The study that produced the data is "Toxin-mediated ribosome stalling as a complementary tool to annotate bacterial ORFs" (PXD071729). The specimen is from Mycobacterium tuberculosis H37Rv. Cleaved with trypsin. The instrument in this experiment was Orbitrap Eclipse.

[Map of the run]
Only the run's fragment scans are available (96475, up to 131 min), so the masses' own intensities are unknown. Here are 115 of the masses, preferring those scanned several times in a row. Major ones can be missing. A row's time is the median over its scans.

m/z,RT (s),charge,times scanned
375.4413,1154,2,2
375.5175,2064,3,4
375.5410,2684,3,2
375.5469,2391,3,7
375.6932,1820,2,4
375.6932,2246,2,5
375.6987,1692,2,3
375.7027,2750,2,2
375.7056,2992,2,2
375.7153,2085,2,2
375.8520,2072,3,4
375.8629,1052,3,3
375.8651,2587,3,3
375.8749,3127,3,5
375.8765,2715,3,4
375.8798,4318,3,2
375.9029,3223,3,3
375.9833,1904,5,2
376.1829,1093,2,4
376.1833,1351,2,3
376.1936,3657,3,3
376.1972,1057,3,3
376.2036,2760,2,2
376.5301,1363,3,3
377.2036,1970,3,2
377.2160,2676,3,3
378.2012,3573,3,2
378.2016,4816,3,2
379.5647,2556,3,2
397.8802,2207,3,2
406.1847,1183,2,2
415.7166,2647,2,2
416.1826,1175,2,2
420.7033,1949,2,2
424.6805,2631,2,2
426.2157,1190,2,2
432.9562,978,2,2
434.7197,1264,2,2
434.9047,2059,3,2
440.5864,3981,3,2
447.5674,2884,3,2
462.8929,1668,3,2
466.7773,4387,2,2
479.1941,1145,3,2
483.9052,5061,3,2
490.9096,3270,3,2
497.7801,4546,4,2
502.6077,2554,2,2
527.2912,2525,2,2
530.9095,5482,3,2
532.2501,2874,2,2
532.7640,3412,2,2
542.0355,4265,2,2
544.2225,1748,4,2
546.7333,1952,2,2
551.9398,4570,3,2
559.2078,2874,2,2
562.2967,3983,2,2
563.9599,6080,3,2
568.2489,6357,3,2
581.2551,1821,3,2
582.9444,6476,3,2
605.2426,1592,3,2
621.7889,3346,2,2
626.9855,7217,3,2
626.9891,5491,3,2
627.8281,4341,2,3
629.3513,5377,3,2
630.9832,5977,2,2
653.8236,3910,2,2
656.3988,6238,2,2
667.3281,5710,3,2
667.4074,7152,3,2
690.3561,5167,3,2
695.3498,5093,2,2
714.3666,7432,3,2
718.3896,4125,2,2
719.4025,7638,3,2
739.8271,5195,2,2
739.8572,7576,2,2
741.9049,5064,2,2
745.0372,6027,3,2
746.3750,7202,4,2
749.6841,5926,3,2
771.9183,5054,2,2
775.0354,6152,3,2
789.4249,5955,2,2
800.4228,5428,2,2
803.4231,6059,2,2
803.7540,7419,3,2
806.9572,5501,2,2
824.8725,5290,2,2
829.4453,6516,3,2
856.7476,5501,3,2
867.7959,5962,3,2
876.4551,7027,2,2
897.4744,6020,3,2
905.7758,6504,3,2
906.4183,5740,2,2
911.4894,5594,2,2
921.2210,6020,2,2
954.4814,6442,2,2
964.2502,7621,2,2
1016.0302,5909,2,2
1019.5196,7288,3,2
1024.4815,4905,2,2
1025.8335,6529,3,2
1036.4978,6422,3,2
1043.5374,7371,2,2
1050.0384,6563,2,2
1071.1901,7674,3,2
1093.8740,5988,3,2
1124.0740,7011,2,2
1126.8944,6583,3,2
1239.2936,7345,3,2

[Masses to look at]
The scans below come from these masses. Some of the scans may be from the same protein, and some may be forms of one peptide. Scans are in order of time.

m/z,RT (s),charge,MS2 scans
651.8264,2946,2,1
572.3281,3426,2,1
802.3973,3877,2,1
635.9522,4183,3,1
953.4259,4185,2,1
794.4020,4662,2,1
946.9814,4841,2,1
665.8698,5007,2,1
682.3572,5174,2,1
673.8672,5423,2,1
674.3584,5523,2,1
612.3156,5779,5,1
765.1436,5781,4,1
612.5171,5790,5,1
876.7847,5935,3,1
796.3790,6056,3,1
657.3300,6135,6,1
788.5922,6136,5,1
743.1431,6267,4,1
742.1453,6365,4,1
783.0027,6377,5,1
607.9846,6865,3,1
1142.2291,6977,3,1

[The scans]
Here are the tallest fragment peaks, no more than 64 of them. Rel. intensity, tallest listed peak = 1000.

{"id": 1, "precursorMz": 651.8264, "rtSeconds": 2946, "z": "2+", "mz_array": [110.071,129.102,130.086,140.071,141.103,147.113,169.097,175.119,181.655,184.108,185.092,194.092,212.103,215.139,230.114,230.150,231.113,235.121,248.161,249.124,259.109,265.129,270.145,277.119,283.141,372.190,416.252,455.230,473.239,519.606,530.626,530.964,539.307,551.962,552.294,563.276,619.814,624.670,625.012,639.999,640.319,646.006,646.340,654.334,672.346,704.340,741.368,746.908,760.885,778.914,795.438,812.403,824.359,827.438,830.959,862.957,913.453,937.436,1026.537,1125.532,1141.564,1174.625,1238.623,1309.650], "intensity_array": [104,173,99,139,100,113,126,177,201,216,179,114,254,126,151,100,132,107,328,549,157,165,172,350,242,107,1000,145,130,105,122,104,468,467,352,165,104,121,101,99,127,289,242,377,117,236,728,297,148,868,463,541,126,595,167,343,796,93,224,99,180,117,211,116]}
Peak assignments:
| m/z | ion |
|---|---|
| 175.119 | y1 |
| 539.307 | y5 |
| 654.334 | y6 |
| 741.368 | y7 |
| 812.403 | y8 |
| 913.453 | y9 |
| 1026.537 | y10 |
| 277.119 | b2 |
| 259.109 | b2-H2O |
| 372.190 | b3-H2O |
| 473.239 | b4-H2O |
| 249.124 | a2 |
| 110.071 | immonium H |
Best candidate: EFLTASN(+0.98)GAVHR (prob. 99%)
Source protein: Probable cysteine desulfurase (csd, P9WQ69)

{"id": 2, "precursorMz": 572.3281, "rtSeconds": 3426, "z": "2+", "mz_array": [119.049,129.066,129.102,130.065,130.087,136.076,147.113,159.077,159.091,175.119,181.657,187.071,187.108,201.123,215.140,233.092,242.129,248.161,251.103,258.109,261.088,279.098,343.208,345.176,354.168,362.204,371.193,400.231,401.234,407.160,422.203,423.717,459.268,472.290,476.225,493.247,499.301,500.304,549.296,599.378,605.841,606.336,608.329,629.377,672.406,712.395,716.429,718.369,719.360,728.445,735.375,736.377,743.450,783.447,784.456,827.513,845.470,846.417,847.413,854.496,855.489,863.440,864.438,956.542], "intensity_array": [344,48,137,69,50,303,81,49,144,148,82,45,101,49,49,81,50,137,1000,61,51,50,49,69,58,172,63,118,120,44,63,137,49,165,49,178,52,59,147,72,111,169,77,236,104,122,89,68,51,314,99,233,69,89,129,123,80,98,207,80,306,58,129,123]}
Peak assignments:
| m/z | ion |
|---|---|
| 175.119 | y1 |
| 459.268 | y5 |
| 629.377 | y7 |
| 728.445 | y8 |
| 827.513 | y9 |
Best candidate: TSQVVGLAAAAR (prob. 90%)
Source protein: Probable cysteine desulfurase (csd, P9WQ69)
Looks chimeric with: DYQELMNTK, 2+, precursor 571.26. Ions: y1 147.113, y2 248.161, b2 279.098, y3 362.204, b3 407.160, y4 493.247, y6 735.375

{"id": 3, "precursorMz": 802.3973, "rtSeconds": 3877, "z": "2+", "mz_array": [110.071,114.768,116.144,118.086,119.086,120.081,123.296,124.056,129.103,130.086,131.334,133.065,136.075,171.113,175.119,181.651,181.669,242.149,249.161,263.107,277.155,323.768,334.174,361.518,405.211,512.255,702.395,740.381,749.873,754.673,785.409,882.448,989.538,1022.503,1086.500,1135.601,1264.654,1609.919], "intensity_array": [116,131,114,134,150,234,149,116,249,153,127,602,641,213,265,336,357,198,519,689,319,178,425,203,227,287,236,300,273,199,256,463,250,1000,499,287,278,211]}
Peak assignments:
| m/z | ion |
|---|---|
| 175.119 | y1 |
| 512.255 | y4 |
| 740.381 | y6 |
| 882.448 | y8 |
| 1086.500 | y10 |
| 277.155 | b2 |
| 334.174 | b3 |
| 405.211 | b4 |
| 1022.503 | y10-CH4SO |
| 249.161 | a2 |
| 242.149 | int LGA |
| 110.071 | immonium H |
| 136.075 | immonium Y |
Best candidate: YLGAIGM(+15.99)AAVEAHER (prob. 99%)
Source protein: Probable cysteine desulfurase (csd, P9WQ69)

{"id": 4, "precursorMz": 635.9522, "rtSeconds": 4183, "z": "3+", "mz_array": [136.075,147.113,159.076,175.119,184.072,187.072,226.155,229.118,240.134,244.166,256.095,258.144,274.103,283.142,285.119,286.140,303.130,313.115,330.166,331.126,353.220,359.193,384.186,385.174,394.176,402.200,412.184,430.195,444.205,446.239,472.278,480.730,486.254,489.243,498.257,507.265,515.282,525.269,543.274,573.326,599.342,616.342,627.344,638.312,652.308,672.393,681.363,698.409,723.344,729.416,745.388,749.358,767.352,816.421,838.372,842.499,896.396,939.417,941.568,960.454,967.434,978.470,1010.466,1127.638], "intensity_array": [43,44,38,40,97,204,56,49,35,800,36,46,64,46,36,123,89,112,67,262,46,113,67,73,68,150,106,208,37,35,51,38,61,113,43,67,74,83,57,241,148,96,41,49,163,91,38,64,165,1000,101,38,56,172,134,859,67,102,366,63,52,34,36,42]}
Peak assignments:
| m/z | ion |
|---|---|
| 175.119 | y1 |
| 489.243 | y4 |
| 652.308 | y5 |
| 723.344 | y6 |
| 838.372 | y7 |
| 939.417 | y8 |
| 1010.466 | y9 |
| 507.265 | b5 |
| 638.312 | b6 |
| 767.352 | b7 |
| 896.396 | b8 |
| 967.434 | b9 |
| 136.075 | immonium Y |
Best candidate: GAHQLMEEATDAYEQGR (prob. 99%)
Source protein: Probable cysteine desulfurase (csd, P9WQ69)
Looks chimeric with: GSGEVIGVTIDPK, 2+, precursor 636.35. Ions: y1 147.113, y2 244.166, b4 331.126, y3 359.193, b5 430.195, y4 472.278, y5 573.326, y6 672.393, y7 729.416, y8 842.499, y9 941.568, y11 1127.638

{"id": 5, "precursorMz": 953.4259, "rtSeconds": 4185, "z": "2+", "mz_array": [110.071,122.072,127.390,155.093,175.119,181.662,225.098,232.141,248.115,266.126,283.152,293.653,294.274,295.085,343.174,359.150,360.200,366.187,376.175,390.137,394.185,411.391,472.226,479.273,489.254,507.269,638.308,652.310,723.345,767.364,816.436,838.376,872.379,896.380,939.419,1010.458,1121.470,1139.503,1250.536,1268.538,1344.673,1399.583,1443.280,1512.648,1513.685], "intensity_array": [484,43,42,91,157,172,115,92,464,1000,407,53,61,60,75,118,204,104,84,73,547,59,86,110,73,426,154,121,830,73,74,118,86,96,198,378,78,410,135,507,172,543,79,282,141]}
Same neutral mass as scan 4, in a different charge state and at about the same time. Recurring here: that scan's b5, b6, y1, y5, y6, y7, y8 and y9.
Peak assignments:
| m/z | ion |
|---|---|
| 175.119 | y1 |
| 232.141 | y2 |
| 360.200 | y3 |
| 652.310 | y5 |
| 723.345 | y6 |
| 838.376 | y7 |
| 939.419 | y8 |
| 1010.458 | y9 |
| 1139.503 | y10 |
| 1268.538 | y11 |
| 1399.583 | y12 |
| 1512.648 | y13 |
| 266.126 | b3 |
| 394.185 | b4 |
| 507.269 | b5 |
| 638.308 | b6 |
| 343.174 | y3-NH3 |
| 1250.536 | y11-H2O |
| 248.115 | b3-H2O |
| 376.175 | b4-H2O |
| 489.254 | b5-H2O |
| 366.187 | a4 |
| 479.273 | a5 |
| 390.137 | int MEE |
| 110.071 | immonium H |
Best candidate: GAHQLMEEATDAYEQGR (prob. 99%)
Source protein: Probable cysteine desulfurase (csd, P9WQ69)

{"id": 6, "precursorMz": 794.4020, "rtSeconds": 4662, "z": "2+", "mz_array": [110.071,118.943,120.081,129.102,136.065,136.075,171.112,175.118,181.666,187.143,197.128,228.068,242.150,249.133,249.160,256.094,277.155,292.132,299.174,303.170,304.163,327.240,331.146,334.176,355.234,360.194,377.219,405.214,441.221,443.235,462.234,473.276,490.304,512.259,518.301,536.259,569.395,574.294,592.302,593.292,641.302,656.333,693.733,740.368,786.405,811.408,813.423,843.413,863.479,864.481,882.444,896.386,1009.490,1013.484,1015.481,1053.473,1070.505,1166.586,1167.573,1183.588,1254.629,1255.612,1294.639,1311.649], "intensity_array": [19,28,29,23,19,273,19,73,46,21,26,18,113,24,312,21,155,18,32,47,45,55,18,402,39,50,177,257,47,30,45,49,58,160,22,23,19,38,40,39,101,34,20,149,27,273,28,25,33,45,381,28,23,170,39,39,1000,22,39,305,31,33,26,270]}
Against scan 3, this peptide measures about 15.99 Da lighter. Recurring here: scan 3's b2, b3, b4, y1, y4, y6 and y8. Shifted by that mass: scan 3's y10 to 1070.505.
Peak assignments:
| m/z | ion |
|---|---|
| 175.118 | y1 |
| 304.163 | y2 |
| 441.221 | y3 |
| 512.259 | y4 |
| 641.302 | y5 |
| 740.368 | y6 |
| 811.408 | y7 |
| 882.444 | y8 |
| 1013.484 | y9 |
| 1070.505 | y10 |
| 1183.588 | y11 |
| 592.302 | y11 2+ |
| 1254.629 | y12 |
| 1311.649 | y13 |
| 656.333 | y13 2+ |
| 277.155 | b2 |
| 334.176 | b3 |
| 405.214 | b4 |
| 518.301 | b5 |
| 1053.473 | y10-NH3 |
| 249.160 | a2 |
| 377.219 | a4 |
| 490.304 | a5 |
| 171.112 | int LG |
| 242.150 | int LGA |
| 299.174 | int GAIG |
| 331.146 | int GMAA |
| 355.234 | int LGAI |
| 110.071 | immonium H |
| 136.075 | immonium Y |
Best candidate: YLGAIGMAAVEAHER (prob. 99%)
Source protein: Probable cysteine desulfurase (csd, P9WQ69)

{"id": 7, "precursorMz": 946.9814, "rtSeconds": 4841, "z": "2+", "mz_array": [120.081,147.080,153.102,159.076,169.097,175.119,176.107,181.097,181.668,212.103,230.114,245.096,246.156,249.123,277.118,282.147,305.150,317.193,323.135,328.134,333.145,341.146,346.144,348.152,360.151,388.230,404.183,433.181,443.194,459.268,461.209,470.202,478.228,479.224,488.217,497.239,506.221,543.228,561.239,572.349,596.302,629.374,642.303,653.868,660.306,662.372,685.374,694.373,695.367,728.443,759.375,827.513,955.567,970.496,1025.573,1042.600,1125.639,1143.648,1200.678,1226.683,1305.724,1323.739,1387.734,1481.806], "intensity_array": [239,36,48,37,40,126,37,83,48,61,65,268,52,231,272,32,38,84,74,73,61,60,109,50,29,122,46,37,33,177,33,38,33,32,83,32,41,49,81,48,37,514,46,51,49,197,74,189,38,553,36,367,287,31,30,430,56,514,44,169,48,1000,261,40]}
Relative to scan 2, the neutral mass is about 749.31 Da heavier. Recurring here: that scan's y1, y5, y7, y8 and y9.
Peak assignments:
| m/z | ion |
|---|---|
| 175.119 | y1 |
| 246.156 | y2 |
| 317.193 | y3 |
| 388.230 | y4 |
| 459.268 | y5 |
| 572.349 | y6 |
| 629.374 | y7 |
| 728.443 | y8 |
| 827.513 | y9 |
| 955.567 | y10 |
| 1042.600 | y11 |
| 1143.648 | y12 |
| 1387.734 | y14 |
| 694.373 | y14 2+ |
| 277.118 | b2 |
| 348.152 | b3 |
| 506.221 | b5 |
| 1025.573 | y11-NH3 |
| 1125.639 | y12-H2O |
| 1226.683 | y13-CH4SO |
| 1323.739 | y14-CH4SO |
| 662.372 | y14-CH4SO 2+ |
| 1481.806 | y16-CH4SO |
| 488.217 | b5-H2O |
| 249.123 | a2 |
| 478.228 | a5 |
| 159.076 | int GT |
| 212.103 | int AGT-H2O |
| 230.114 | int AGT |
| 245.096 | int PM(+15.99) |
| 328.134 | int TPM(+15.99)-H2O |
| 346.144 | int TPM(+15.99) |
| 660.306 | int PM(+15.99)TSQV |
| 120.081 | immonium F |
Best candidate: FEAGTPM(+15.99)TSQVVGLAAAAR (prob. 99%)
Source protein: Probable cysteine desulfurase (csd, P9WQ69)

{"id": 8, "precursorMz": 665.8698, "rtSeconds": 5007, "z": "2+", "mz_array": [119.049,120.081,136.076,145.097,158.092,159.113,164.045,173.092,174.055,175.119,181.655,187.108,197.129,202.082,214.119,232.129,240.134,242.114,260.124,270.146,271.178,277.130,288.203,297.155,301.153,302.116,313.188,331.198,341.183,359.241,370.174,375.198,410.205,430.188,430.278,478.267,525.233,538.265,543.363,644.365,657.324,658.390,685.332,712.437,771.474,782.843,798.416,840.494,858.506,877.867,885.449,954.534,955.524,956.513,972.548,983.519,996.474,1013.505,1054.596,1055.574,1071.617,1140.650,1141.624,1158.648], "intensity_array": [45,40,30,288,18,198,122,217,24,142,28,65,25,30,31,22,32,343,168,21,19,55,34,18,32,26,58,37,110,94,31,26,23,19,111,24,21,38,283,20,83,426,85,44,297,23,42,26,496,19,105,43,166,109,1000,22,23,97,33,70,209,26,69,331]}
Peak assignments:
| m/z | ion |
|---|---|
| 175.119 | y1 |
| 288.203 | y2 |
| 359.241 | y3 |
| 430.278 | y4 |
| 543.363 | y5 |
| 658.390 | y6 |
| 771.474 | y7 |
| 858.506 | y8 |
| 972.548 | y9 |
| 1071.617 | y10 |
| 1158.648 | y11 |
| 173.092 | b2 |
| 260.124 | b3 |
| 158.092 | y1-NH3 |
| 271.178 | y2-NH3 |
| 840.494 | y8-H2O |
| 954.534 | y9-H2O |
| 955.524 | y9-NH3 |
| 478.267 | y9-NH3 2+ |
| 1054.596 | y10-NH3 |
| 1141.624 | y11-NH3 |
| 242.114 | b3-H2O |
| 341.183 | b4-H2O |
| 145.097 | a2 |
| 232.129 | a3 |
| 159.113 | int SV-CO |
| 187.108 | int SV |
| 202.082 | int NS |
| 214.119 | int VN |
| 301.153 | int SVN |
Best candidate: TASVNSLDLAAIR (prob. 99%)
Source protein: Probable cysteine desulfurase (csd, P9WQ69)

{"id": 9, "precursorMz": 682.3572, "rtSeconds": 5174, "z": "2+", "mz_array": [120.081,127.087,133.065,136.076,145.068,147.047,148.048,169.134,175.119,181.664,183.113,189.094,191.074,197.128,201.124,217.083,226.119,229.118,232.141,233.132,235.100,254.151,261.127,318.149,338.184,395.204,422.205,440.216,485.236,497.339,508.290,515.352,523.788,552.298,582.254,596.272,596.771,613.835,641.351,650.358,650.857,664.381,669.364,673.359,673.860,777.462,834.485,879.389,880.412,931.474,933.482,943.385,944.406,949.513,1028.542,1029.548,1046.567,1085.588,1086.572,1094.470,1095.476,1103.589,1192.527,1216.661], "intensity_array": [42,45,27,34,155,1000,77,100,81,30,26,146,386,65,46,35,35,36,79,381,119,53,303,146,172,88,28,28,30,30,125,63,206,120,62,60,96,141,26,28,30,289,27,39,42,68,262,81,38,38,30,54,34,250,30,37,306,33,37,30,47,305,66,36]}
Peak assignments:
| m/z | ion |
|---|---|
| 175.119 | y1 |
| 232.141 | y2 |
| 395.204 | y3 |
| 508.290 | y4 |
| 664.381 | y6 |
| 777.462 | y7 |
| 834.485 | y8 |
| 949.513 | y9 |
| 1046.567 | y10 |
| 523.788 | y10 2+ |
| 1103.589 | y11 |
| 552.298 | y11 2+ |
| 1216.661 | y12 |
| 261.127 | b2 |
| 318.149 | b3 |
| 1029.548 | y10-NH3 |
| 197.128 | b2-CH4SO |
| 254.151 | b3-CH4SO |
| 233.132 | a2 |
| 650.358 | precursor-CH4SO 2+ |
| 440.216 | int PN(+0.98)GIG |
| 136.076 | immonium Y |
| 650.857 | precursor-CH4SO 2+ isotope |
Best candidate: M(+15.99)LGPN(+0.98)GIGVLYGR (prob. 99%)
Source protein: Probable cysteine desulfurase (csd, P9WQ69)

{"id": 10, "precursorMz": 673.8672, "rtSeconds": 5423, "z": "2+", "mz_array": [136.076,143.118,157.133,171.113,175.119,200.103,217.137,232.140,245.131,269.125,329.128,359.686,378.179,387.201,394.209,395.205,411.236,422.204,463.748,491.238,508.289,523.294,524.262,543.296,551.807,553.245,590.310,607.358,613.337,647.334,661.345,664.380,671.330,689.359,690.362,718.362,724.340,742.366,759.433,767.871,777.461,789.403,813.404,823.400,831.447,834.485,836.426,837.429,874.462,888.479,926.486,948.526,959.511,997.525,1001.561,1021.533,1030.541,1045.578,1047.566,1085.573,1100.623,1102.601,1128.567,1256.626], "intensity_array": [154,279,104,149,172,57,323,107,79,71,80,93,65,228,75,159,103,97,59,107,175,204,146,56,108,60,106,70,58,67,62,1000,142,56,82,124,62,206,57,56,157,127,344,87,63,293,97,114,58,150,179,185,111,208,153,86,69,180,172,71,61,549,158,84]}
Compared with scan 9, the neutral mass is about 16.98 Da lighter. Shared peaks include that scan's y1, y2, y3, y4, y6, y7 and y8.
Peak assignments:
| m/z | ion |
|---|---|
| 175.119 | y1 |
| 232.140 | y2 |
| 395.205 | y3 |
| 508.289 | y4 |
| 607.358 | y5 |
| 664.380 | y6 |
| 777.461 | y7 |
| 834.485 | y8 |
| 948.526 | y9 |
| 1045.578 | y10 |
| 523.294 | y10 2+ |
| 1102.601 | y11 |
| 551.807 | y11 2+ |
| 245.131 | b2 |
| 378.179 | y3-NH3 |
| 1085.573 | y11-NH3 |
| 543.296 | y11-NH3 2+ |
| 553.245 | b6-NH3 |
| 217.137 | a2 |
| 269.125 | int GPN |
| 136.076 | immonium Y |
Best candidate: MLGPNGIGVLYGR (prob. 99%)
Source protein: Probable cysteine desulfurase (csd, P9WQ69)
Looks chimeric with: GLAPGGHAAVGAAQGGYGAMALAAFHPDR, 4+, precursor 673.59. Ions: b2 171.113, y3 387.201, y4 524.262, b7 590.310, b8 661.345, y5 671.330, y6 742.366, y7 813.404, b10 831.447, y8 926.486, b12 959.511, y9 997.525, b13 1030.541, y10 1128.567, y12 1256.626

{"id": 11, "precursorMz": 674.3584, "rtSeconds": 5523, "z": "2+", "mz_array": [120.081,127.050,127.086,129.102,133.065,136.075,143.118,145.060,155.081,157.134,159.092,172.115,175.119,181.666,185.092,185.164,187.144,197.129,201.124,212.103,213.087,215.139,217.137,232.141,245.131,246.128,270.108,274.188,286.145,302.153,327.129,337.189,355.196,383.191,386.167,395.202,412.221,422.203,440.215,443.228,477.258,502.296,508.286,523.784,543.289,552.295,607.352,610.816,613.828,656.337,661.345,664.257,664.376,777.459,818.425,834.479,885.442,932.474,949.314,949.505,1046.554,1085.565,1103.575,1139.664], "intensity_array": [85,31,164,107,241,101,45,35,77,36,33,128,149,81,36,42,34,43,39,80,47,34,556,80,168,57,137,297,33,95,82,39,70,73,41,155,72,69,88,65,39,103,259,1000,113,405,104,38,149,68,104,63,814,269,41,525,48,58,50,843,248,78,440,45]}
Relative to scan 10, this peptide measures about 0.98 Da heavier. Recurring here: that scan's y1, y2, y3, y4, y5, y6, y7 and y8. Shifted by that mass, divided by the ion's charge: scan 10's y9 to 949.505, y10 to 1046.554, y10 2+ to 523.784, y11 to 1103.575, y11 2+ to 552.295.
Peak assignments:
| m/z | ion |
|---|---|
| 175.119 | y1 |
| 232.141 | y2 |
| 395.202 | y3 |
| 508.286 | y4 |
| 607.352 | y5 |
| 664.376 | y6 |
| 777.459 | y7 |
| 834.479 | y8 |
| 949.505 | y9 |
| 1046.554 | y10 |
| 523.784 | y10 2+ |
| 1103.575 | y11 |
| 552.295 | y11 2+ |
| 245.131 | b2 |
| 302.153 | b3 |
| 932.474 | y9-NH3 |
| 217.137 | a2 |
| 127.086 | int GP-CO |
| 155.081 | int GP |
| 185.092 | int PN(+0.98)-CO |
| 213.087 | int PN(+0.98) |
| 270.108 | int GPN(+0.98) |
| 327.129 | int GPN(+0.98)G |
| 383.191 | int LGPN(+0.98) |
| 440.215 | int PN(+0.98)GIG |
| 136.075 | immonium Y |
Best candidate: MLGPN(+0.98)GIGVLYGR (prob. 99%)
Source protein: Probable cysteine desulfurase (csd, P9WQ69)

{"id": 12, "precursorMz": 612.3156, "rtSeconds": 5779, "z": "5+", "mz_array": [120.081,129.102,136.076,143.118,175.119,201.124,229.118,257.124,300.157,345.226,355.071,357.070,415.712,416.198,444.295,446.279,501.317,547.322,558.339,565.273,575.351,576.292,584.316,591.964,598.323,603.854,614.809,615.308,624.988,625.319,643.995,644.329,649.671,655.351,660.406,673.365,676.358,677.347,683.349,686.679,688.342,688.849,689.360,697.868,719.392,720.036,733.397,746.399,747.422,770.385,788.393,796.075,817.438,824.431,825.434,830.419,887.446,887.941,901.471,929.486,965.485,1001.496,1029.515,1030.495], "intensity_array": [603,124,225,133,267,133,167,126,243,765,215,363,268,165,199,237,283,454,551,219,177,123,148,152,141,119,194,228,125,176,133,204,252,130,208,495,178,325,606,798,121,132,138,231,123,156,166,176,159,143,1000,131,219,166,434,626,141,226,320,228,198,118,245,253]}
Peak assignments:
| m/z | ion |
|---|---|
| 175.119 | y1 |
| 345.226 | y3 |
| 444.295 | y4 |
| 501.317 | y5 |
| 558.339 | y6 |
| 673.365 | y7 |
| 788.393 | y8 |
| 901.471 | y9 |
| 677.347 | y20 3+ |
| 257.124 | b5 2+ |
| 683.349 | b7 |
| 830.419 | b8 |
| 415.712 | b8 2+ |
| 929.486 | b9 |
| 887.446 | b17 2+ |
| 591.964 | b17 3+ |
| 624.988 | b18 3+ |
| 965.485 | b19 2+ |
| 643.995 | b19 3+ |
| 1029.515 | b20 2+ |
| 686.679 | b20 3+ |
| 655.351 | y7-H2O |
| 770.385 | y8-H2O |
| 584.316 | y12-H2O 2+ |
| 201.124 | int VE-CO |
| 229.118 | int VE |
| 120.081 | immonium F |
| 625.319 | b18 3+ isotope |
| 644.329 | b19 3+ isotope |
| 887.941 | b17 2+ isotope |
Best candidate: DRGSPVAFVVEGVHAHDVGQVLDDGGVAVR (prob. 99%)
Source protein: Probable cysteine desulfurase (csd, P9WQ69)

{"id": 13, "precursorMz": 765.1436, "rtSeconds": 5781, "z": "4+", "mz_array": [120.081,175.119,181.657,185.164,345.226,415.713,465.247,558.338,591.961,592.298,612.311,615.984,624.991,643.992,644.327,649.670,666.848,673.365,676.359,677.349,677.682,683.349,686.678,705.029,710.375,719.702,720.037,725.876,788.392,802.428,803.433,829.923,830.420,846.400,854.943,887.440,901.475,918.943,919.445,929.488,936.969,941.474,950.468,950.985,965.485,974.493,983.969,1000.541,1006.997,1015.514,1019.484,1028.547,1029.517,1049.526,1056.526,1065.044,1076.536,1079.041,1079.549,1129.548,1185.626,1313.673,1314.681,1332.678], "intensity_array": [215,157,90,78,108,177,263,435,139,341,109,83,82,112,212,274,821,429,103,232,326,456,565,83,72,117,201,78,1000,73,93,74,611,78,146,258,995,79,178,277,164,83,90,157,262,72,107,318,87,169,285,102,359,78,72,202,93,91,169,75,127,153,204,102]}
Same neutral mass as scan 12, in a different charge state and at about the same time. Recurring here: that scan's b20 3+, y1, y3, y6, y7, y8, y9 and y20 3+.
Peak assignments:
| m/z | ion |
|---|---|
| 175.119 | y1 |
| 345.226 | y3 |
| 558.338 | y6 |
| 673.365 | y7 |
| 788.392 | y8 |
| 901.475 | y9 |
| 1000.541 | y10 |
| 1185.626 | y12 |
| 950.985 | y19 2+ |
| 1015.514 | y20 2+ |
| 677.349 | y20 3+ |
| 1065.044 | y21 2+ |
| 612.311 | b6 |
| 683.349 | b7 |
| 830.420 | b8 |
| 415.713 | b8 2+ |
| 929.488 | b9 |
| 465.247 | b9 2+ |
| 1028.547 | b10 |
| 1313.673 | b13 |
| 725.876 | b14 2+ |
| 829.923 | b16 2+ |
| 887.440 | b17 2+ |
| 591.961 | b17 3+ |
| 936.969 | b18 2+ |
| 624.991 | b18 3+ |
| 965.485 | b19 2+ |
| 643.992 | b19 3+ |
| 1029.517 | b20 2+ |
| 686.678 | b20 3+ |
| 1079.041 | b21 2+ |
| 719.702 | b21 3+ |
| 1006.997 | y20-NH3 2+ |
| 1056.526 | y21-NH3 2+ |
| 802.428 | a8 |
| 120.081 | immonium F |
| 644.327 | b19 3+ isotope |
| 677.682 | y20 3+ isotope |
| 720.037 | b21 3+ isotope |
| 1079.549 | b21 2+ isotope |
| 1314.681 | b13 isotope |
Best candidate: DRGSPVAFVVEGVHAHDVGQVLDDGGVAVR (prob. 99%)
Source protein: Probable cysteine desulfurase (csd, P9WQ69)

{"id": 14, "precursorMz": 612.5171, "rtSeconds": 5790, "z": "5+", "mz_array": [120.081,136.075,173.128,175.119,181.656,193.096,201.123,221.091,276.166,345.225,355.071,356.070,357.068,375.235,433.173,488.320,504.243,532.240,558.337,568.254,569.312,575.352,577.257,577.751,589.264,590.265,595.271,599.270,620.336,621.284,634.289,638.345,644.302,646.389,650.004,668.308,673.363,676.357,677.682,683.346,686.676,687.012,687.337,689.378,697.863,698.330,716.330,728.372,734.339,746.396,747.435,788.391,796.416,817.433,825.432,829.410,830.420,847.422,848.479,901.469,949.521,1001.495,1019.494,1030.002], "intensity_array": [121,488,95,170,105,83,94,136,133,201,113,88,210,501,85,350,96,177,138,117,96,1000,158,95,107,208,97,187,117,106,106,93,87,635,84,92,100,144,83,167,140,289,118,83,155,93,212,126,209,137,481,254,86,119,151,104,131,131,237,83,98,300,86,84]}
Peak assignments:
| m/z | ion |
|---|---|
| 175.119 | y1 |
| 345.225 | y3 |
| 558.337 | y6 |
| 673.363 | y7 |
| 788.391 | y8 |
| 901.469 | y9 |
| 683.346 | b7 |
| 830.420 | b8 |
| 686.676 | b20 3+ |
| 120.081 | immonium F |
| 687.012 | b20 3+ isotope |
Best candidate: DRGSPVAFVVEGVHAHDVGQVLDDGGVAVR isolated at M+1 (prob. 90%)
Source protein: Probable cysteine desulfurase (csd, P9WQ69)

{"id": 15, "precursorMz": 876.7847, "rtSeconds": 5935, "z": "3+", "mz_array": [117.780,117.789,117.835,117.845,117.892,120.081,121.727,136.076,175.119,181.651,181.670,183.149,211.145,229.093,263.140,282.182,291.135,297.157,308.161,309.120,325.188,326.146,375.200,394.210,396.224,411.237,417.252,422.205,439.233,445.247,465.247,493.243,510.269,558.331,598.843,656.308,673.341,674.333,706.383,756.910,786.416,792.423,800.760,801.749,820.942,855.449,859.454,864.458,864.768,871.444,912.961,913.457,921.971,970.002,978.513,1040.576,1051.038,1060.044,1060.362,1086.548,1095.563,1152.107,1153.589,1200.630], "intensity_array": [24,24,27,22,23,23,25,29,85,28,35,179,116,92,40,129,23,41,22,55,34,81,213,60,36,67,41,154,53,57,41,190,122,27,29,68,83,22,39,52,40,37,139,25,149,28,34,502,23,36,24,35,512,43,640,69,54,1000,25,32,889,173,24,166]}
Peak assignments:
| m/z | ion |
|---|---|
| 175.119 | y1 |
| 375.200 | y3 |
| 1040.576 | y9 |
| 598.843 | y10 2+ |
| 706.383 | y12 2+ |
| 756.910 | y13 2+ |
| 792.423 | y14 2+ |
| 820.942 | y15 2+ |
| 864.458 | y16 2+ |
| 921.971 | y17 2+ |
| 978.513 | y18 2+ |
| 1060.044 | y19 2+ |
| 1095.563 | y20 2+ |
| 1152.107 | y21 2+ |
| 1200.630 | y22 2+ |
| 800.760 | y22 3+ |
| 229.093 | b3 |
| 326.146 | b4 |
| 439.233 | b5 |
| 510.269 | b6 |
| 786.416 | b8 |
| 855.449 | y16-H2O 2+ |
| 912.961 | y17-H2O 2+ |
| 913.457 | y17-NH3 2+ |
| 970.002 | y18-NH3 2+ |
| 1051.038 | y19-H2O 2+ |
| 1086.548 | y20-H2O 2+ |
| 309.120 | b4-NH3 |
| 422.205 | b5-NH3 |
| 493.243 | b6-NH3 |
| 656.308 | b7-NH3 |
| 411.237 | a5 |
| 183.149 | int PL-CO |
| 211.145 | int PL |
| 282.182 | int PLA |
| 325.188 | int NPL |
| 396.224 | int NPLA |
| 445.247 | int PLAY |
| 558.331 | int PLAYL |
| 136.076 | immonium Y |
Best candidate: GGNPLAYLDSGATSQRPLQVLDAER (prob. 99%)
Source protein: Probable cysteine desulfurase (csd, P9WQ69)

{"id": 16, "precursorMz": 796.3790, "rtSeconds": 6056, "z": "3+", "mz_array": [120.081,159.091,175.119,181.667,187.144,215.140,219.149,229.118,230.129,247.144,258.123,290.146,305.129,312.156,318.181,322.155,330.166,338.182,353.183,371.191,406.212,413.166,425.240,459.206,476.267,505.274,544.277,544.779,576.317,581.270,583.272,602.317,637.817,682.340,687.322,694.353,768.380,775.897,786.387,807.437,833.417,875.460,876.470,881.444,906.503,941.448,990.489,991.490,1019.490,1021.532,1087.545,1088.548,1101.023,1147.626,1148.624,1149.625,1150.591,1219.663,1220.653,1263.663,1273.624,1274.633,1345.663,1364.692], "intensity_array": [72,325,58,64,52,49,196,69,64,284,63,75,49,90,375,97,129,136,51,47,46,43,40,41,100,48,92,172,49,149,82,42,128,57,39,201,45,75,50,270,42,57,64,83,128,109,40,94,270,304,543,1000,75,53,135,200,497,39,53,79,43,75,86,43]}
Peak assignments:
| m/z | ion |
|---|---|
| 175.119 | y1 |
| 290.146 | y2 |
| 881.444 | y7 |
| 775.897 | y13 2+ |
| 833.417 | y14 2+ |
| 941.448 | y16 2+ |
| 1019.490 | y18 2+ |
| 1101.023 | y19 2+ |
| 687.322 | b12-H2O 2+ |
| 322.155 | a2 |
| 159.091 | immonium W |
Best candidate: WYGVTDDGRIDLDSLYLDDR (prob. 90%)
Source protein: Probable cysteine desulfurase (csd, P9WQ69)
Looks chimeric with: LDTLEDVLIQDYR, 2+, precursor 796.91. Ions: b2 229.118, b3 330.166, y2 338.182, y4 581.270, y5 694.353, b7 786.387, y6 807.437, y7 906.503, y8 1021.532, y10 1263.663

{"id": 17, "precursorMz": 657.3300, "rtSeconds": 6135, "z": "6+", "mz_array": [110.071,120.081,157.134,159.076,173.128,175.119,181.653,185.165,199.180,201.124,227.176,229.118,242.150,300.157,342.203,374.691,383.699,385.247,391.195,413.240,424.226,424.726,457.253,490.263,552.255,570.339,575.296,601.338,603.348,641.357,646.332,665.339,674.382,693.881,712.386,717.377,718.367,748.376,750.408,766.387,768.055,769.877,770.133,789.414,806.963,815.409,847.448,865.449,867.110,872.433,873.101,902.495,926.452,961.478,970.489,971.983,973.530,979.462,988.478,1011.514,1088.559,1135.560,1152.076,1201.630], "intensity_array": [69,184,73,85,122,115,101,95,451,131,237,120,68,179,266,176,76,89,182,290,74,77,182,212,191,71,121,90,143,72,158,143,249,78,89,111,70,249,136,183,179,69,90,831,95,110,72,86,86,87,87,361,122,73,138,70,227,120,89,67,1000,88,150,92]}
Peak assignments:
| m/z | ion |
|---|---|
| 575.296 | y5 |
| 646.332 | y6 |
| 717.377 | y7 |
| 979.462 | y9 |
| 1135.560 | y11 |
| 872.433 | y24 3+ |
| 552.255 | b6 |
| 665.339 | b7 |
| 766.387 | b8 |
| 383.699 | b8 2+ |
| 865.449 | b9 |
| 961.478 | y18-NH3 2+ |
| 748.376 | b8-H2O |
| 374.691 | b8-H2O 2+ |
| 847.448 | b9-H2O |
| 424.226 | b9-H2O 2+ |
| 242.150 | int GAL |
| 300.157 | int LDA |
| 385.247 | int ALTV |
| 110.071 | immonium H |
| 120.081 | immonium F |
| 424.726 | b9-H2O 2+ isotope |
Best candidate: AHQSGALTVLDAC(+57.02)QSVPHQPVDLHELGVDFAAFSGHK (prob. 90%)
Source protein: Probable cysteine desulfurase (csd, P9WQ69)
Looks chimeric with: LLDALDALVSER, 2+, precursor 657.87. Ions: y1 175.119, b2 227.176, b3 342.203, y3 391.195, b4 413.240, y4 490.263, y5 603.348, b6 641.357, y6 674.382, b7 712.386, y7 789.414, y8 902.495, y9 973.530, y10 1088.559

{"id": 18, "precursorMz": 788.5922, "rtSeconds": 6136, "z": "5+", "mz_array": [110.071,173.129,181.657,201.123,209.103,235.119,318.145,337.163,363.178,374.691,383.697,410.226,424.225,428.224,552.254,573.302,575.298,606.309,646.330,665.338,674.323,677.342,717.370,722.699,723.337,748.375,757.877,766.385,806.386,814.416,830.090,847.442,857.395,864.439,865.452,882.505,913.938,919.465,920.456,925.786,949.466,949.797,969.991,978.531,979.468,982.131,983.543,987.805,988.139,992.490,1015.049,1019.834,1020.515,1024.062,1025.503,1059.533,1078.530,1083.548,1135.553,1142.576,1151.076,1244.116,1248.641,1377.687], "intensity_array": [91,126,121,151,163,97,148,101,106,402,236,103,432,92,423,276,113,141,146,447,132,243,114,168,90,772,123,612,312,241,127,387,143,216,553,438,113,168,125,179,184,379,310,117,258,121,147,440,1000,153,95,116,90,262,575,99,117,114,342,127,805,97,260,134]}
Same neutral mass as scan 17, in a different charge state and at about the same time. Recurring here: that scan's b8, b8 2+, b9, y5, y6, y7, y9 and y11.
Peak assignments:
| m/z | ion |
|---|---|
| 428.224 | y4 |
| 575.298 | y5 |
| 646.330 | y6 |
| 717.370 | y7 |
| 864.439 | y8 |
| 979.468 | y9 |
| 1078.530 | y10 |
| 1135.553 | y11 |
| 1248.641 | y12 |
| 1377.687 | y13 |
| 757.877 | y14 2+ |
| 814.416 | y15 2+ |
| 969.991 | y18 2+ |
| 1151.076 | y21 2+ |
| 1244.116 | y23 2+ |
| 925.786 | y25 3+ |
| 949.466 | y26 3+ |
| 987.805 | y27 3+ |
| 1025.503 | y28 3+ |
| 209.103 | b2 |
| 337.163 | b3 |
| 552.254 | b6 |
| 665.338 | b7 |
| 766.385 | b8 |
| 383.697 | b8 2+ |
| 865.452 | b9 |
| 978.531 | b10 |
| 1142.576 | y21-NH3 2+ |
| 748.375 | b8-H2O |
| 374.691 | b8-H2O 2+ |
| 847.442 | b9-H2O |
| 424.225 | b9-H2O 2+ |
| 173.129 | int TV-CO |
| 201.123 | int TV |
| 235.119 | int PH |
| 363.178 | int PHQ |
| 674.323 | int PHQPVD |
| 110.071 | immonium H |
| 949.797 | y26 3+ isotope |
| 988.139 | y27 3+ isotope |
Best candidate: AHQSGALTVLDAC(+57.02)QSVPHQPVDLHELGVDFAAFSGHK (prob. 99%)
Source protein: Probable cysteine desulfurase (csd, P9WQ69)

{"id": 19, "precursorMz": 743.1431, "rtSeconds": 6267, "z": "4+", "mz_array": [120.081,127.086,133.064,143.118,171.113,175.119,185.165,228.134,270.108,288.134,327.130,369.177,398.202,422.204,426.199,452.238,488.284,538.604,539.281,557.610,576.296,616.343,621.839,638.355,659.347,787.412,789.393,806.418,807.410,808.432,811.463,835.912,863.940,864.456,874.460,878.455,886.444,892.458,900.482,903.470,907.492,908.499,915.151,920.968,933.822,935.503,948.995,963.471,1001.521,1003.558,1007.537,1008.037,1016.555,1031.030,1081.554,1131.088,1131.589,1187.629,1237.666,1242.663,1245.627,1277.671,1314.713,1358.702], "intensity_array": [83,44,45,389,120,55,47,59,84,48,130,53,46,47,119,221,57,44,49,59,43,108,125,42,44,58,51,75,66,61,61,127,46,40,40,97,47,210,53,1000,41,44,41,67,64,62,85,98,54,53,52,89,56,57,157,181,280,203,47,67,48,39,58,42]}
Peak assignments:
| m/z | ion |
|---|---|
| 175.119 | y1 |
| 488.284 | y4 |
| 616.343 | y5 |
| 806.418 | y6 |
| 903.470 | y7 |
| 452.238 | y7 2+ |
| 1016.555 | y8 |
| 1314.713 | y11 |
| 1031.030 | y17 2+ |
| 1081.554 | y18 2+ |
| 1131.088 | y19 2+ |
| 1187.629 | y20 2+ |
| 933.822 | y25 3+ |
| 171.113 | b2 |
| 228.134 | b3 |
| 863.940 | b17 2+ |
| 576.296 | b17 3+ |
| 920.968 | b18 2+ |
| 789.393 | y6-NH3 |
| 886.444 | y7-NH3 |
| 143.118 | a2 |
| 270.108 | int PGD |
| 288.134 | int PW(+3.99) |
| 327.130 | int GPGD |
| 369.177 | int PGDV |
| 1131.589 | y19 2+ isotope |
Best candidate: AVGPGDVIVTTELEHHANLIPW(+3.99)QELAR (prob. 90%)
Source protein: Probable cysteine desulfurase (csd, P9WQ69)

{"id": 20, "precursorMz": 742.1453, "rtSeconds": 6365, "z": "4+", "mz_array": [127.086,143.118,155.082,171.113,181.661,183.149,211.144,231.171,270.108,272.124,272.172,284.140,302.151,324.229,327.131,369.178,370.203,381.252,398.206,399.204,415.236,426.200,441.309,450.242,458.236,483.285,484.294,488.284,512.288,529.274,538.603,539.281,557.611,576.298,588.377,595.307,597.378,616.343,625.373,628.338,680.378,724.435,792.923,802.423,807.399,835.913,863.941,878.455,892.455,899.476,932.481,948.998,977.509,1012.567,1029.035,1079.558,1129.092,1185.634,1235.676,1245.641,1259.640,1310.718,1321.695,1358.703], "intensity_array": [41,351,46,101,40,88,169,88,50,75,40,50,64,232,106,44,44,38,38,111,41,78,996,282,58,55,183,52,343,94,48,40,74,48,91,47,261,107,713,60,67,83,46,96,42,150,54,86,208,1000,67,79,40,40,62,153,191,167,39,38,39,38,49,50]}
Against scan 19, the neutral mass is about 3.99 Da lighter. Shared peaks include scan 19's b2, b17 2+, b17 3+, y4 and y5. Moved by the same mass, divided by the ion's charge: scan 19's y6 to 802.423, y7 to 899.476, y7 2+ to 450.242, y8 to 1012.567, y11 to 1310.718.
Peak assignments:
| m/z | ion |
|---|---|
| 488.284 | y4 |
| 616.343 | y5 |
| 802.423 | y6 |
| 899.476 | y7 |
| 450.242 | y7 2+ |
| 1012.567 | y8 |
| 1310.718 | y11 |
| 792.923 | y13 2+ |
| 1029.035 | y17 2+ |
| 1079.558 | y18 2+ |
| 1129.092 | y19 2+ |
| 1185.634 | y20 2+ |
| 932.481 | y25 3+ |
| 171.113 | b2 |
| 863.941 | b17 2+ |
| 576.298 | b17 3+ |
| 977.509 | b19 2+ |
| 143.118 | a2 |
| 270.108 | int PGD |
| 272.124 | int GDV |
| 324.229 | int LIP |
| 327.131 | int GPGD |
| 369.178 | int PGDV |
Best candidate: AVGPGDVIVTTELEHHANLIPWQELAR (prob. 99%)
Source protein: Probable cysteine desulfurase (csd, P9WQ69)

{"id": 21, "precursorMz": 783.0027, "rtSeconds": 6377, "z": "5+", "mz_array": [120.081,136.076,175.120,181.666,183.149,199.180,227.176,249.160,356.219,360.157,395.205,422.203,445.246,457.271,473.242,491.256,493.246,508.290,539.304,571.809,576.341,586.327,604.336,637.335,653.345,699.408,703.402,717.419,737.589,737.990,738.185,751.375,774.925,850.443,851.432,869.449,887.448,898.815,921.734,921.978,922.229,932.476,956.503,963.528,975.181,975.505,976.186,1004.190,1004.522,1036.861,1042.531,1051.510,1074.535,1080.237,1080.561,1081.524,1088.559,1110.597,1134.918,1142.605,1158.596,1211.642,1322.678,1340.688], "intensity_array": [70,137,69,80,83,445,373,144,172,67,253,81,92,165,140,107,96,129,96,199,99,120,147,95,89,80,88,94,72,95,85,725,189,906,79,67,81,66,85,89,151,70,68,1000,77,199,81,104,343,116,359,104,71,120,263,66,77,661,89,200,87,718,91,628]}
Peak assignments:
| m/z | ion |
|---|---|
| 175.120 | y1 |
| 539.304 | y5 |
| 653.345 | y6 |
| 898.815 | y24 3+ |
| 932.476 | y25 3+ |
| 975.181 | y27 3+ |
| 1004.190 | y28 3+ |
| 1042.531 | y29 3+ |
| 1080.237 | y30 3+ |
| 422.203 | b5-NH3 |
| 493.246 | b6-NH3 |
| 1004.522 | b20-H2O 2+ |
| 120.081 | immonium F |
| 136.076 | immonium Y |
Best candidate: GGNPLAYLDSGATSQRPLQVLDAEREFLTASNGAVHR (prob. 90%)
Source protein: Probable cysteine desulfurase (csd, P9WQ69)
Looks chimeric with: LLETFLVNELGYR, 2+, precursor 783.93. Ions: b2 227.176, b3 356.219, y3 395.205, y4 508.290, b5 604.336, y5 637.335, b6 717.419, y6 751.375, y7 850.443, y8 963.528, y9 1110.597, y10 1211.642, y11 1340.688

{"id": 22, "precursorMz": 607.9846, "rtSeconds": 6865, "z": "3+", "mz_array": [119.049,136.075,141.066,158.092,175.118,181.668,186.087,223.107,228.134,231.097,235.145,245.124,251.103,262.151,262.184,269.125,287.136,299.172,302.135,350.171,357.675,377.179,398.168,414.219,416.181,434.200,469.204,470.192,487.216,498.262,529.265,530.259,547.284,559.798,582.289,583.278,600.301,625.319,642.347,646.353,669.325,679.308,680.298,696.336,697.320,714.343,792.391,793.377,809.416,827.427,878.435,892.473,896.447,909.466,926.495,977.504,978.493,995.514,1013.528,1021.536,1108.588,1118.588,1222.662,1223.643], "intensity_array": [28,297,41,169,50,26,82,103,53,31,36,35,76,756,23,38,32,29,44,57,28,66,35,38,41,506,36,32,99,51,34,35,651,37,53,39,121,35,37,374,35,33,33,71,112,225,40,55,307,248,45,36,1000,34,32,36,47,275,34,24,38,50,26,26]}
Peak assignments:
| m/z | ion |
|---|---|
| 175.118 | y1 |
| 262.151 | y2 |
| 377.179 | y3 |
| 434.200 | y4 |
| 547.284 | y5 |
| 646.353 | y6 |
| 809.416 | y7 |
| 896.447 | y8 |
| 995.514 | y9 |
| 498.262 | y9 2+ |
| 186.087 | b2 |
| 287.136 | b3 |
| 416.181 | b4 |
| 487.216 | b5 |
| 600.301 | b6 |
| 714.343 | b7 |
| 827.427 | b8 |
| 926.495 | b9 |
| 1013.528 | b10 |
| 245.124 | y2-NH3 |
| 530.259 | y5-NH3 |
| 792.391 | y7-NH3 |
| 878.435 | y8-H2O |
| 977.504 | y9-H2O |
| 978.493 | y9-NH3 |
| 269.125 | b3-H2O |
| 398.168 | b4-H2O |
| 469.204 | b5-H2O |
| 470.192 | b5-NH3 |
| 582.289 | b6-H2O |
| 583.278 | b6-NH3 |
| 696.336 | b7-H2O |
| 697.320 | b7-NH3 |
| 909.466 | b9-NH3 |
| 158.092 | a2 |
| 223.107 | int SY-CO |
| 228.134 | int LN |
| 231.097 | int TE |
| 251.103 | int SY |
| 299.172 | int ALN |
| 302.135 | int ATE |
| 350.171 | int VSY |
| 136.075 | immonium Y |
Best candidate: NATEALNLVSYVLGDSR (prob. 99%)
Source protein: Probable cysteine desulfurase (csd, P9WQ69)

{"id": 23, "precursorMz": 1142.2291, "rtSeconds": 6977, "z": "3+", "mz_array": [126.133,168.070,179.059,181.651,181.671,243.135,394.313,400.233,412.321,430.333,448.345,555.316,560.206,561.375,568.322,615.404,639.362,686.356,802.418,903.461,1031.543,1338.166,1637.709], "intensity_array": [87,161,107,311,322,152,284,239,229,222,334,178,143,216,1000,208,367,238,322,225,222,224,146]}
Peak assignments:
| m/z | ion |
|---|---|
| 400.233 | y3 |
| 568.322 | y5 |
| 639.362 | y6 |
| 802.418 | y7 |
| 903.461 | y8 |
| 1031.543 | y10 |
| 243.135 | b2 |
| 555.316 | b5 |
| 686.356 | b6 |
Best candidate: ELLAQMPPFLTGGSMIETVTM(+15.99)EGATYAPAPQR isolated at M+1 (prob. 65%); alternatively ELLAQMPPFLTGGSM(+15.99)IETVTMEGATYAPAPQR isolated at M+1 (prob. 25%)
Source protein: Probable cysteine desulfurase (csd, P9WQ69)

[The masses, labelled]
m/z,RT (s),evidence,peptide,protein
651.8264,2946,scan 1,EFLTASN(+0.98)GAVHR,csd
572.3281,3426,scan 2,TSQVVGLAAAAR,csd
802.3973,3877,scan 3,YLGAIGM(+15.99)AAVEAHER,csd
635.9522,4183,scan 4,GAHQLMEEATDAYEQGR,csd
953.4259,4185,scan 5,GAHQLMEEATDAYEQGR,csd
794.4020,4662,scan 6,YLGAIGMAAVEAHER,csd
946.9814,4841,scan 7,FEAGTPM(+15.99)TSQVVGLAAAAR,csd
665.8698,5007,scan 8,TASVNSLDLAAIR,csd
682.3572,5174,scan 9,M(+15.99)LGPN(+0.98)GIGVLYGR,csd
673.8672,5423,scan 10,MLGPNGIGVLYGR,csd
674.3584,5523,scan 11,MLGPN(+0.98)GIGVLYGR,csd
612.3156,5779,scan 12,DRGSPVAFVVEGVHAHDVGQVLDDGGVAVR,csd
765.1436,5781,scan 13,DRGSPVAFVVEGVHAHDVGQVLDDGGVAVR,csd
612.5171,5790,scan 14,DRGSPVAFVVEGVHAHDVGQVLDDGGVAVR isolated at M+1,csd
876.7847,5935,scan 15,GGNPLAYLDSGATSQRPLQVLDAER,csd
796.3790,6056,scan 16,WYGVTDDGRIDLDSLYLDDR,csd
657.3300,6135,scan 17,AHQSGALTVLDAC(+57.02)QSVPHQPVDLHELGVDFAAFSGHK,csd
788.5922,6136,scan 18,AHQSGALTVLDAC(+57.02)QSVPHQPVDLHELGVDFAAFSGHK,csd
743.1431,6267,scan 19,AVGPGDVIVTTELEHHANLIPW(+3.99)QELAR,csd
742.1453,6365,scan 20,AVGPGDVIVTTELEHHANLIPWQELAR,csd
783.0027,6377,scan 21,GGNPLAYLDSGATSQRPLQVLDAEREFLTASNGAVHR,csd
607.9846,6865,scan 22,NATEALNLVSYVLGDSR,csd
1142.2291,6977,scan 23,ELLAQMPPFLTGGSMIETVTM(+15.99)EGATYAPAPQR isolated at M+1 (site uncertain),csd

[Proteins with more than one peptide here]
- Scans 1, 2, 3, 4, 5, 6, 7, 8, 9, 10, 11, 12, 13, 14, 15, 16, 17, 18, 19, 20, 21, 22 and 23: 15 peptides of Probable cysteine desulfurase (csd, P9WQ69). These scans cover residues 2-14, 26-79, 98-114, 118-144, 152-171, 197-246, 248-313 and 339-368 of its 417 residues.